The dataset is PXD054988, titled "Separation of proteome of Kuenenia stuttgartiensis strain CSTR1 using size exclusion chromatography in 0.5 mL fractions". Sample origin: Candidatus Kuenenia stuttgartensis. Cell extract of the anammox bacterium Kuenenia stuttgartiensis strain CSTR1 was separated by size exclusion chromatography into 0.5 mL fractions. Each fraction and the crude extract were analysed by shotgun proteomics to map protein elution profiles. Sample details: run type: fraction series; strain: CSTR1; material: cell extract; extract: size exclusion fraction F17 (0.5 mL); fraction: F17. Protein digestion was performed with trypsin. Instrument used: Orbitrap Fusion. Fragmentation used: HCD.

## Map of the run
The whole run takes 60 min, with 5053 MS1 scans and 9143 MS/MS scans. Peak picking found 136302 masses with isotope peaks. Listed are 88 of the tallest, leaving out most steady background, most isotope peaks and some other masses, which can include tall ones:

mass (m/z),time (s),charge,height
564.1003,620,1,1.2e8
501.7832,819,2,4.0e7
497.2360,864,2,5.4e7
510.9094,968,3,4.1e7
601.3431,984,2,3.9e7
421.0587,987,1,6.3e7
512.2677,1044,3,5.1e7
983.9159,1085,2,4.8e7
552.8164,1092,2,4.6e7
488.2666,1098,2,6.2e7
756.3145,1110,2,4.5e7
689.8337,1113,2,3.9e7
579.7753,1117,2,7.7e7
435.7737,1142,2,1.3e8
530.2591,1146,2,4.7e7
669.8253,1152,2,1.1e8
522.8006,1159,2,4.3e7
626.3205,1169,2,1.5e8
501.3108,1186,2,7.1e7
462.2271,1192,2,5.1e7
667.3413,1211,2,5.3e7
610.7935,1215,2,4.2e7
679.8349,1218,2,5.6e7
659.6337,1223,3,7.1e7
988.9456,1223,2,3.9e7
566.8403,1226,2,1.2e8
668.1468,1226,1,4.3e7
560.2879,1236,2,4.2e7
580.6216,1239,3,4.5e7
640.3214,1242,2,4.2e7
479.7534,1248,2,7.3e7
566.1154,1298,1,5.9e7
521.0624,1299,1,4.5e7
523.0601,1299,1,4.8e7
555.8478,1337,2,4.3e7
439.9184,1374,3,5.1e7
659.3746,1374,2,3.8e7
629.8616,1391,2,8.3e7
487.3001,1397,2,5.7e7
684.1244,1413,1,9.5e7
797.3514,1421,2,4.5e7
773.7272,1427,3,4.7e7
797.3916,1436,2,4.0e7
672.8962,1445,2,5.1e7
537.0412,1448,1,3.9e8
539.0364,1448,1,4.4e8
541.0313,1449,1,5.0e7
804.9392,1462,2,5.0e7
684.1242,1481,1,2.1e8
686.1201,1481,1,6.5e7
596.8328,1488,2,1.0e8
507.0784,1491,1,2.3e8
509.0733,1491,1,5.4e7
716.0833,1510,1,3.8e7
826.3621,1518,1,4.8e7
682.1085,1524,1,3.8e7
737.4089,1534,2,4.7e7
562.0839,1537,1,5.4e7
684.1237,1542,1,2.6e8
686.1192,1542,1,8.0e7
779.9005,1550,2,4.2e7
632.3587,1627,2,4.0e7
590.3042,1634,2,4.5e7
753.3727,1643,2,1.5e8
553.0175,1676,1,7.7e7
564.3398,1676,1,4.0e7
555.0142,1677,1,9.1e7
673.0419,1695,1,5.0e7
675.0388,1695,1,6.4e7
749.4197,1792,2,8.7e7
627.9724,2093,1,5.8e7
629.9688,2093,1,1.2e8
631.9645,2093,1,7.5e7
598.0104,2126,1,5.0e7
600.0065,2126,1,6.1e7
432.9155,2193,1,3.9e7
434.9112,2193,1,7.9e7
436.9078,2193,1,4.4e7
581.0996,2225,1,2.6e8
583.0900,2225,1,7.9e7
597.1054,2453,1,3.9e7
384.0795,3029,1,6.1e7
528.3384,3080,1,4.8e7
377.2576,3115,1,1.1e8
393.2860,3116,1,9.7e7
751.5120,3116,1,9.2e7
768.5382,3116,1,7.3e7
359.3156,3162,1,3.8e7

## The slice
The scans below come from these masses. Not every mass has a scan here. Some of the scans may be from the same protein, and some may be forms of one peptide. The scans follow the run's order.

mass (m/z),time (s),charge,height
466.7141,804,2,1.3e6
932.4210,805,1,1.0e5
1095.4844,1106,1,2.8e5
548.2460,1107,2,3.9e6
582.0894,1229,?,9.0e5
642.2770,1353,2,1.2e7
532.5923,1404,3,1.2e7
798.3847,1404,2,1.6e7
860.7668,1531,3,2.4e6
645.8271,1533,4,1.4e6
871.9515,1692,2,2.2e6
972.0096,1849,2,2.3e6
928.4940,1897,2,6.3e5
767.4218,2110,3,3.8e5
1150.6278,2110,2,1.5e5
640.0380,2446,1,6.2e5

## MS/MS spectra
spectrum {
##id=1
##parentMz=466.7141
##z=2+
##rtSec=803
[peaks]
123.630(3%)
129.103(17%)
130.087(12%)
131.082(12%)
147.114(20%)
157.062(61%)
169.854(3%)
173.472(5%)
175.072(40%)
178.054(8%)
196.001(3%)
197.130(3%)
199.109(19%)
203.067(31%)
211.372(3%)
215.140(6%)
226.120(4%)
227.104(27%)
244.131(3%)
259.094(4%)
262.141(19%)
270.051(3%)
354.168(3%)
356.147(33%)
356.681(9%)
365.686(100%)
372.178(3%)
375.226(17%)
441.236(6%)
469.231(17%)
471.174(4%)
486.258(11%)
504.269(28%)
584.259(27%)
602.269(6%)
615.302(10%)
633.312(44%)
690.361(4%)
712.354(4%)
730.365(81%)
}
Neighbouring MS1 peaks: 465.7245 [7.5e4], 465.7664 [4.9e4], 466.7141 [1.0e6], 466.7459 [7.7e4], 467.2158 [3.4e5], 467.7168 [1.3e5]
Ion assignments:
* 147.114 = y(1)
* 262.141 = y(2)
* 375.226 = y(3)
* 504.269 = y(4)
* 633.312 = y(5)
* 730.365 = y(6)
* 365.686 = y(6)²⁺
* 203.067 = b(2)
* 129.103 = y(1)-H2O
* 130.087 = y(1)-NH3
* 244.131 = y(2)-H2O
* 486.258 = y(4)-H2O
* 615.302 = y(5)-H2O
* 712.354 = y(6)-H2O
* 356.681 = y(6)-H2O²⁺
* 175.072 = a(2)
* 199.109 = internal PE-CO
* 227.104 = internal PE
* 259.094 = internal EE
* 354.168 = internal EEL-H2O
* 356.147 = internal PEE
* 372.178 = internal EEL
* 469.231 = internal PEEL
* 471.174 = internal DPEE
* 584.259 = internal PEELD
Peptide: SDPEELDK (confidence 99%)
Source protein: 5-methyltetrahydrofolate:corrinoid/iron-sulfur protein co-methyltransferase (acsE, Q1PYX7, Kuenenia stuttgartiensis)

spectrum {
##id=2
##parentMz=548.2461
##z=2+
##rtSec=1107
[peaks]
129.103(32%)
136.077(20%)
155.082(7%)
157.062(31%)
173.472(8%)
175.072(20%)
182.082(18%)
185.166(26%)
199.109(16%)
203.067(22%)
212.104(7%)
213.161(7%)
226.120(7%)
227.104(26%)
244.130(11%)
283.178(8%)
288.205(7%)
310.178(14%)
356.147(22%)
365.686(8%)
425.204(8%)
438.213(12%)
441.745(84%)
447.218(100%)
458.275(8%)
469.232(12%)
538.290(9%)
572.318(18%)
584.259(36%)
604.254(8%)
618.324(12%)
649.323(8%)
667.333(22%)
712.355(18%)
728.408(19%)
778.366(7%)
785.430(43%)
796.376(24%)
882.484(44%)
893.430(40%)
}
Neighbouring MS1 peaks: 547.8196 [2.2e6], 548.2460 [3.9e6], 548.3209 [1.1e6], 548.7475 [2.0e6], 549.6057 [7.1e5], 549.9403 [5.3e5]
Compared with scan 1, this peptide measures about 163.06 Da heavier. Shared peaks include scan 1's b(2). Moved by the same mass: that scan's y(1) to 310.178 (y(2) here), y(2) to 425.204 (y(3) here), y(3) to 538.290 (y(4) here), y(4) to 667.333 (y(5) here), y(5) to 796.376 (y(6) here).
Ion assignments:
* 182.082 = y(1)
* 310.178 = y(2)
* 425.204 = y(3)
* 538.290 = y(4)
* 667.333 = y(5)
* 796.376 = y(6)
* 893.430 = y(7)
* 447.218 = y(7)²⁺
* 203.067 = b(2)
* 649.323 = y(5)-H2O
* 778.366 = y(6)-H2O
* 438.213 = y(7)-H2O²⁺
* 175.072 = a(2)
* 356.147 = internal PEE
* 469.232 = internal PEEL
* 584.259 = internal PEELD
* 712.355 = internal PEELDK
* 136.077 = immonium Y
Peptide: SDPEELDKY (confidence 99%)
Source protein: 5-methyltetrahydrofolate:corrinoid/iron-sulfur protein co-methyltransferase (acsE, Q1PYX7, Kuenenia stuttgartiensis)

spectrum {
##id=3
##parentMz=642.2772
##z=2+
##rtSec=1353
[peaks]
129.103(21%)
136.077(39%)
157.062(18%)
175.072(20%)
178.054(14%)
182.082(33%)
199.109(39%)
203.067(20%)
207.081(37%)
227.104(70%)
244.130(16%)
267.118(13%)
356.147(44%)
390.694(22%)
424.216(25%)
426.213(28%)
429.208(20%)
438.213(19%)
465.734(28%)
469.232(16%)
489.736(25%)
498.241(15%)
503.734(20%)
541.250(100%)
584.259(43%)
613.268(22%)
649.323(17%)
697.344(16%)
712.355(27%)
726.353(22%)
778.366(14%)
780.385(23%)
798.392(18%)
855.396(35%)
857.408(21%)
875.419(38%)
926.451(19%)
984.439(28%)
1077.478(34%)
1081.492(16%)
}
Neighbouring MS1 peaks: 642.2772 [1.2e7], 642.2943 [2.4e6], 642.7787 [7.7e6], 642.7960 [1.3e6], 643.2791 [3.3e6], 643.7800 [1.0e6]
Compared with scan 2, the neutral mass is about 188.06 Da heavier. Shared peaks include scan 2's b(2). Shifted by that mass: that scan's y(2) to 498.241 (y(4) here), y(3) to 613.268 (y(5) here), y(4) to 726.353 (y(6) here), y(5) to 855.396 (y(7) here), y(6) to 984.439 (y(8) here).
Ion assignments:
* 207.081 = y(2)
* 498.241 = y(4)
* 613.268 = y(5)
* 726.353 = y(6)
* 855.396 = y(7)
* 984.439 = y(8)
* 1081.492 = y(9)
* 541.250 = y(9)²⁺
* 203.067 = b(2)
* 1077.478 = b(9)
* 175.072 = a(2)
* 356.147 = internal PEE
* 469.232 = internal PEEL
* 584.259 = internal PEELD
* 712.355 = internal PEELDK
* 136.077 = immonium Y
Peptide: SDPEELDKYMG (confidence 99%)
Source protein: 5-methyltetrahydrofolate:corrinoid/iron-sulfur protein co-methyltransferase (acsE, Q1PYX7, Kuenenia stuttgartiensis)

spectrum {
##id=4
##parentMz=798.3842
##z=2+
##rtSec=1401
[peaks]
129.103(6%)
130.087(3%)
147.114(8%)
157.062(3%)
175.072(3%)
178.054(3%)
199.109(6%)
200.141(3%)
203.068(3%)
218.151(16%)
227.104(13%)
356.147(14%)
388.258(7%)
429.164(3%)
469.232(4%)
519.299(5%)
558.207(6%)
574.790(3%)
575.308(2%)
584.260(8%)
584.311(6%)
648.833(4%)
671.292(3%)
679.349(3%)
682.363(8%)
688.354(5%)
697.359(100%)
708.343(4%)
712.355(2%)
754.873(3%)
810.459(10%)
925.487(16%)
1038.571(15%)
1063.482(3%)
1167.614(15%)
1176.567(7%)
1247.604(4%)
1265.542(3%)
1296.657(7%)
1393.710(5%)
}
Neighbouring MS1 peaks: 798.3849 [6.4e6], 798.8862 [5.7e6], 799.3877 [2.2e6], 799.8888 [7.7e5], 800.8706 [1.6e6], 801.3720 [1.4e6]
Against scan 3, the neutral mass is about 312.21 Da heavier. The peaks in common include that scan's b(2). Shifted by that mass: that scan's y(2) to 519.299 (y(5) here), y(4) to 810.459 (y(7) here), y(5) to 925.487 (y(8) here), y(6) to 1038.571 (y(9) here), y(7) to 1167.614 (y(10) here).
Ion assignments:
* 147.114 = y(1)
* 218.151 = y(2)
* 388.258 = y(4)
* 519.299 = y(5)
* 682.363 = y(6)
* 810.459 = y(7)
* 925.487 = y(8)
* 1038.571 = y(9)
* 1167.614 = y(10)
* 584.311 = y(10)²⁺
* 1296.657 = y(11)
* 648.833 = y(11)²⁺
* 1393.710 = y(12)
* 697.359 = y(12)²⁺
* 754.873 = y(13)²⁺
* 203.068 = b(2)
* 429.164 = b(4)
* 558.207 = b(5)
* 671.292 = b(6)
* 1265.542 = b(11)
* 129.103 = y(1)-H2O
* 130.087 = y(1)-NH3
* 200.141 = y(2)-H2O
* 575.308 = y(10)-H2O²⁺
* 688.354 = y(12)-H2O²⁺
* 175.072 = a(2)
* 199.109 = internal PE-CO
* 227.104 = internal PE
* 356.147 = internal PEE
* 469.232 = internal PEEL
* 584.260 = internal PEELD
* 712.355 = internal PEELDK
Peptide: SDPEELDKYMGIAK (confidence 99%)
Source protein: 5-methyltetrahydrofolate:corrinoid/iron-sulfur protein co-methyltransferase (acsE, Q1PYX7, Kuenenia stuttgartiensis)

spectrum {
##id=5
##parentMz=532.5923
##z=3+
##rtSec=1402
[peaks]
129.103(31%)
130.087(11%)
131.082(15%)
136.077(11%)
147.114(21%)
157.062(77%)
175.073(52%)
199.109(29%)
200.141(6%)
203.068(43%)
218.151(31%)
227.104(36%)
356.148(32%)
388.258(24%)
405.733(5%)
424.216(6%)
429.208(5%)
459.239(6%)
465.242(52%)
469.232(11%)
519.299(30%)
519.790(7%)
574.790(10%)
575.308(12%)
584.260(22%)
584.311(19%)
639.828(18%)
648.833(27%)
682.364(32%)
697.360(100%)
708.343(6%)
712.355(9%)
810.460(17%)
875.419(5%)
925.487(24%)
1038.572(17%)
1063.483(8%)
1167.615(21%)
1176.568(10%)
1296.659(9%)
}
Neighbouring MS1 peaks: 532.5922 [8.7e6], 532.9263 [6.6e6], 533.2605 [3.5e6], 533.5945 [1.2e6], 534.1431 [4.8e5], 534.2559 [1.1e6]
Same neutral mass as scan 4, in a different charge state and at about the same time. Shared peaks include that scan's y(7), y(8), y(9), y(10), y(10)²⁺, y(11), y(11)²⁺ and y(12)²⁺.
Ion assignments:
* 147.114 = y(1)
* 218.151 = y(2)
* 388.258 = y(4)
* 519.299 = y(5)
* 682.364 = y(6)
* 810.460 = y(7)
* 405.733 = y(7)²⁺
* 925.487 = y(8)
* 1038.572 = y(9)
* 519.790 = y(9)²⁺
* 1167.615 = y(10)
* 584.311 = y(10)²⁺
* 1296.659 = y(11)
* 648.833 = y(11)²⁺
* 697.360 = y(12)²⁺
* 465.242 = y(12)³⁺
* 203.068 = b(2)
* 129.103 = y(1)-H2O
* 130.087 = y(1)-NH3
* 200.141 = y(2)-H2O
* 575.308 = y(10)-H2O²⁺
* 639.828 = y(11)-H2O²⁺
* 175.073 = a(2)
* 199.109 = internal PE-CO
* 227.104 = internal PE
* 356.148 = internal PEE
* 469.232 = internal PEEL
* 584.260 = internal PEELD
* 712.355 = internal PEELDK
* 136.077 = immonium Y
Peptide: SDPEELDKYMGIAK (confidence 99%)
Source protein: 5-methyltetrahydrofolate:corrinoid/iron-sulfur protein co-methyltransferase (acsE, Q1PYX7, Kuenenia stuttgartiensis)

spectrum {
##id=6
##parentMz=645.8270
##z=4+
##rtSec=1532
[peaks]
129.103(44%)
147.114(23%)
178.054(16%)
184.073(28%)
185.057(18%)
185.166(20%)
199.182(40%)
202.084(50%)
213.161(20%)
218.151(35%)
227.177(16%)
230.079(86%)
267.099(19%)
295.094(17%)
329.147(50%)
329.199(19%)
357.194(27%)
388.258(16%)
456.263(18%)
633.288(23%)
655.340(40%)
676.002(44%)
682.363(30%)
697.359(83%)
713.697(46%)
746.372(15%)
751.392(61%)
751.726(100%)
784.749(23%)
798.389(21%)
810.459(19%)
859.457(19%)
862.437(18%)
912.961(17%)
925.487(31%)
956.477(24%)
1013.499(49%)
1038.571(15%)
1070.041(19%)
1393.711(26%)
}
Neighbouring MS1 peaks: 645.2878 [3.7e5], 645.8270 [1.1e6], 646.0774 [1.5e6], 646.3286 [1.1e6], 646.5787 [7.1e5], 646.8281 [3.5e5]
Against scan 5, the neutral mass is about 984.52 Da heavier. Shared peaks include scan 5's y(1), y(2), y(4), y(6), y(7), y(8), y(9) and y(12)²⁺.
Ion assignments:
* 147.114 = y(1)
* 218.151 = y(2)
* 388.258 = y(4)
* 682.363 = y(6)
* 810.459 = y(7)
* 925.487 = y(8)
* 1038.571 = y(9)
* 1393.711 = y(12)
* 697.359 = y(12)²⁺
* 798.389 = y(14)²⁺
* 862.437 = y(15)²⁺
* 912.961 = y(16)²⁺
* 956.477 = y(17)²⁺
* 1013.499 = y(18)²⁺
* 676.002 = y(18)³⁺
* 1070.041 = y(19)²⁺
* 713.697 = y(19)³⁺
* 751.392 = y(20)³⁺
* 230.079 = b(2)
* 329.147 = b(3)
* 129.103 = y(1)-H2O
* 202.084 = a(2)
* 185.166 = internal VL-CO
* 199.182 = internal LI-CO
* 213.161 = internal VL
* 227.177 = internal LI
* 751.726 = y(20)³⁺ isotope
Peptide: NDVLINSTKSDPEELDKYMGIAK (confidence 99%)
Source protein: 5-methyltetrahydrofolate:corrinoid/iron-sulfur protein co-methyltransferase (acsE, Q1PYX7, Kuenenia stuttgartiensis)

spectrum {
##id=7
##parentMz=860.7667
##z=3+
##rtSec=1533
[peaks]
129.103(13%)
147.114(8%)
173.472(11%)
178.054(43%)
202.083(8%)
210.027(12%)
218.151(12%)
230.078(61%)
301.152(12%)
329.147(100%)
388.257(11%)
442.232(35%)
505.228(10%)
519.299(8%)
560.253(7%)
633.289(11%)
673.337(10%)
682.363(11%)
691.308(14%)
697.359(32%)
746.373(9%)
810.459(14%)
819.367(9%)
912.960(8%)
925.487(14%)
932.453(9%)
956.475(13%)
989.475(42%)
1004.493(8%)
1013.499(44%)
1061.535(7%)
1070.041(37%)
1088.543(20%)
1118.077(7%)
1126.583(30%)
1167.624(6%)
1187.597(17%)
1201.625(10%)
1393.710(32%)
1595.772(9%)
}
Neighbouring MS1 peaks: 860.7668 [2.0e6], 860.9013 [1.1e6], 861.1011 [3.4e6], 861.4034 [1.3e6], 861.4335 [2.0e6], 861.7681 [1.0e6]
The same neutral mass as scan 6, in a different charge state and at about the same time. Shared peaks include that scan's y(7), y(8), y(12), y(12)²⁺, y(16)²⁺, y(17)²⁺, y(18)²⁺ and y(19)²⁺.
Ion assignments:
* 147.114 = y(1)
* 218.151 = y(2)
* 388.257 = y(4)
* 519.299 = y(5)
* 682.363 = y(6)
* 810.459 = y(7)
* 925.487 = y(8)
* 1167.624 = y(10)
* 1393.710 = y(12)
* 697.359 = y(12)²⁺
* 1595.772 = y(14)
* 912.960 = y(16)²⁺
* 956.475 = y(17)²⁺
* 1013.499 = y(18)²⁺
* 1070.041 = y(19)²⁺
* 1126.583 = y(20)²⁺
* 230.078 = b(2)
* 329.147 = b(3)
* 442.232 = b(4)
* 1187.597 = b(11)
* 129.103 = y(1)-H2O
* 1004.493 = y(18)-H2O²⁺
* 1061.535 = y(19)-NH3²⁺
* 1118.077 = y(20)-NH3²⁺
* 202.083 = a(2)
* 301.152 = a(3)
Peptide: NDVLINSTKSDPEELDKYMGIAK (confidence 99%)
Source protein: 5-methyltetrahydrofolate:corrinoid/iron-sulfur protein co-methyltransferase (acsE, Q1PYX7, Kuenenia stuttgartiensis)

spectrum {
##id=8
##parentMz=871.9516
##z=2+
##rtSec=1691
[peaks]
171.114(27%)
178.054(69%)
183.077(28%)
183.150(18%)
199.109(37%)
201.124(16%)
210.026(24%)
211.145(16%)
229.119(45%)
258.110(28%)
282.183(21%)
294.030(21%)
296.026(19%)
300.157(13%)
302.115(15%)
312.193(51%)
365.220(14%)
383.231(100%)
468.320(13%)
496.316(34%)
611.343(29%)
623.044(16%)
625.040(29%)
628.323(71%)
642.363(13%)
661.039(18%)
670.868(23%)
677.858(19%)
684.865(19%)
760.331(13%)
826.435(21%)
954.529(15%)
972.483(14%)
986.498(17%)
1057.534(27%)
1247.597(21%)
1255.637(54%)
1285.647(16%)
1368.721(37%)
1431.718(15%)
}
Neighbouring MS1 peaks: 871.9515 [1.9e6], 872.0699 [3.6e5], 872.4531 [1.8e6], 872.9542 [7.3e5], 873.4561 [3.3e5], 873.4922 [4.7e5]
Ion assignments:
* 1247.597 = y(11)
* 1431.718 = y(13)
* 199.109 = b(2)
* 312.193 = b(3)
* 383.231 = b(4)
* 496.316 = b(5)
* 611.343 = b(6)
* 826.435 = b(8)
* 954.529 = b(9)
* 1255.637 = b(11)
* 628.323 = b(11)²⁺
* 1368.721 = b(12)
* 684.865 = b(12)²⁺
* 258.110 = y(3)-H2O
* 365.220 = b(4)-H2O
* 171.114 = a(2)
* 468.320 = a(5)
* 183.150 = internal PI-CO
* 201.124 = internal ID-CO
* 211.145 = internal PI
* 229.119 = internal ID
* 282.183 = internal PIA
* 300.157 = internal AID
* 302.115 = internal WD
Peptide: TPIAIDSQKWDIVEAG (confidence 99%)
Source protein: 5-methyltetrahydrofolate:corrinoid/iron-sulfur protein co-methyltransferase (acsE, Q1PYX7, Kuenenia stuttgartiensis)

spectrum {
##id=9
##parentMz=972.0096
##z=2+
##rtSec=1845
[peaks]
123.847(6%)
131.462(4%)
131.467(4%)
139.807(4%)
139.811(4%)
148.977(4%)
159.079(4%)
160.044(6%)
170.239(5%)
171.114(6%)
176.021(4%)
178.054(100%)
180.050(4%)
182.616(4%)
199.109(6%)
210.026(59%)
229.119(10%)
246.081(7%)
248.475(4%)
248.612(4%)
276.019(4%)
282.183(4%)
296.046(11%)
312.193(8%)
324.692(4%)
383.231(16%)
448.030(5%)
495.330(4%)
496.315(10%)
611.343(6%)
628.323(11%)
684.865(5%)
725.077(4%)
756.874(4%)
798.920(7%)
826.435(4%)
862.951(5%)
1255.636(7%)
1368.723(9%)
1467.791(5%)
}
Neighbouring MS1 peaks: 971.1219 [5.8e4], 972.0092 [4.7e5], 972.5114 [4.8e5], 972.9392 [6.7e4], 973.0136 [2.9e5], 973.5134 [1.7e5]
Relative to scan 8, the neutral mass is about 200.12 Da heavier. Shared peaks include scan 8's b(4), b(5), b(6), b(8), b(11), b(11)²⁺, b(12) and b(12)²⁺.
Ion assignments:
* 199.109 = b(2)
* 312.193 = b(3)
* 383.231 = b(4)
* 496.315 = b(5)
* 611.343 = b(6)
* 826.435 = b(8)
* 1255.636 = b(11)
* 628.323 = b(11)²⁺
* 1368.723 = b(12)
* 684.865 = b(12)²⁺
* 1467.791 = b(13)
* 798.920 = b(14)²⁺
* 862.951 = b(16)²⁺
* 171.114 = a(2)
* 282.183 = internal PIA
Peptide: TPIAIDSQKWDIVEAGLS (confidence 99%)
Source protein: 5-methyltetrahydrofolate:corrinoid/iron-sulfur protein co-methyltransferase (acsE, Q1PYX7, Kuenenia stuttgartiensis)

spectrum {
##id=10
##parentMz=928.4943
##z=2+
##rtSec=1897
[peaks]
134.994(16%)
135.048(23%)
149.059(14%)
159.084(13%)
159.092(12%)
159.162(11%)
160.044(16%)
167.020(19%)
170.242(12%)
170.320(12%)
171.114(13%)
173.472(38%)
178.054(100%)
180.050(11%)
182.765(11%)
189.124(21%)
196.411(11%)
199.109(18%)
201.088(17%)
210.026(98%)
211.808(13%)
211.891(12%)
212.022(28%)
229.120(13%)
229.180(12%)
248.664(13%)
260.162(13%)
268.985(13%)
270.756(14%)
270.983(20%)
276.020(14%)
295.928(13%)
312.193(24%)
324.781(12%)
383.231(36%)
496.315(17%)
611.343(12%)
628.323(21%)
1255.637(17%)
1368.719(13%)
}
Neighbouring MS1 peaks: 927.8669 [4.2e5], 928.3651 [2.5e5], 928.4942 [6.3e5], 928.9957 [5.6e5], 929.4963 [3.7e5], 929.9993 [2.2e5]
Against scan 9, this peptide measures about 87.03 Da lighter. Recurring here: that scan's b(2), b(3), b(4), b(5), b(6), b(11), b(11)²⁺ and b(12).
Ion assignments:
* 189.124 = y(2)
* 260.162 = y(3)
* 199.109 = b(2)
* 312.193 = b(3)
* 383.231 = b(4)
* 496.315 = b(5)
* 611.343 = b(6)
* 1255.637 = b(11)
* 628.323 = b(11)²⁺
* 1368.719 = b(12)
* 171.114 = a(2)
* 159.092 = immonium W
Peptide: TPIAIDSQKWDIVEAGL (confidence 99%)
Source protein: 5-methyltetrahydrofolate:corrinoid/iron-sulfur protein co-methyltransferase (acsE, Q1PYX7, Kuenenia stuttgartiensis)

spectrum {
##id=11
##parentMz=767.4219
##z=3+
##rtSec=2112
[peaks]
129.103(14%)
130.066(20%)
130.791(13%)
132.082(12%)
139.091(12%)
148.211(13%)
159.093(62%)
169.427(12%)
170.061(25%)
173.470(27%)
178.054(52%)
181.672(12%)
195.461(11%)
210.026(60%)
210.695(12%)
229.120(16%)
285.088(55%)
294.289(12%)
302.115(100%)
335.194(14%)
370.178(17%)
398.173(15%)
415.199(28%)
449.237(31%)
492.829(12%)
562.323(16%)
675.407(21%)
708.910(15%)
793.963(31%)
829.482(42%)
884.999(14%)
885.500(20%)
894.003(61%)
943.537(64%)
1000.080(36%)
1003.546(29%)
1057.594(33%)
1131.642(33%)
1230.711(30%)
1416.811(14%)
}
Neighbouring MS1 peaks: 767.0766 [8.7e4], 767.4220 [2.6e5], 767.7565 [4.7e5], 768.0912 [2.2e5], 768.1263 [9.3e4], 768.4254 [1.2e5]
Ion assignments:
* 335.194 = y(3)
* 449.237 = y(4)
* 562.323 = y(5)
* 675.407 = y(6)
* 1003.546 = y(9)
* 1131.642 = y(10)
* 1230.711 = y(11)
* 1416.811 = y(13)
* 708.910 = y(13)²⁺
* 793.963 = y(15)²⁺
* 829.482 = y(16)²⁺
* 894.003 = y(17)²⁺
* 943.537 = y(18)²⁺
* 1000.080 = y(19)²⁺
* 1057.594 = y(20)²⁺
* 302.115 = b(2)
* 415.199 = b(3)
* 129.103 = y(1)-H2O
* 884.999 = y(17)-H2O²⁺
* 229.120 = internal DI
* 159.093 = immonium W
* 885.500 = y(17)-H2O²⁺ isotope
Peptide: WDIVEAGLSVVKNDVLINSTK (confidence 99%)
Source protein: 5-methyltetrahydrofolate:corrinoid/iron-sulfur protein co-methyltransferase (acsE, Q1PYX7, Kuenenia stuttgartiensis)

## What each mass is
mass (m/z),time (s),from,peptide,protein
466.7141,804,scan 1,SDPEELDK,acsE
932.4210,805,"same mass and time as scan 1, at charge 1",SDPEELDK,acsE
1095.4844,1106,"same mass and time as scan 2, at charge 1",SDPEELDKY,acsE
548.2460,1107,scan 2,SDPEELDKY,acsE
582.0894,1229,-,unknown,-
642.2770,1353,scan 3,SDPEELDKYMG,acsE
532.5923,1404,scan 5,SDPEELDKYMGIAK,acsE
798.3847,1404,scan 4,SDPEELDKYMGIAK,acsE
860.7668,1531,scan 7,NDVLINSTKSDPEELDKYMGIAK,acsE
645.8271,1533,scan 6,NDVLINSTKSDPEELDKYMGIAK,acsE
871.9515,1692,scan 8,TPIAIDSQKWDIVEAG,acsE
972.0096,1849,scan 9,TPIAIDSQKWDIVEAGLS,acsE
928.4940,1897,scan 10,TPIAIDSQKWDIVEAGL,acsE
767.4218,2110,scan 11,WDIVEAGLSVVKNDVLINSTK,acsE
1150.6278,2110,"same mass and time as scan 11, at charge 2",WDIVEAGLSVVKNDVLINSTK,acsE
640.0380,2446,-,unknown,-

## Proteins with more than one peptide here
- Scans 1, 2, 3, 4, 5, 6, 7, 8, 9, 10 and 11: 9 peptides of 5-methyltetrahydrofolate:corrinoid/iron-sulfur protein co-methyltransferase (acsE, Q1PYX7, Kuenenia stuttgartiensis). These scans cover residues 70-113 of its 261 residues.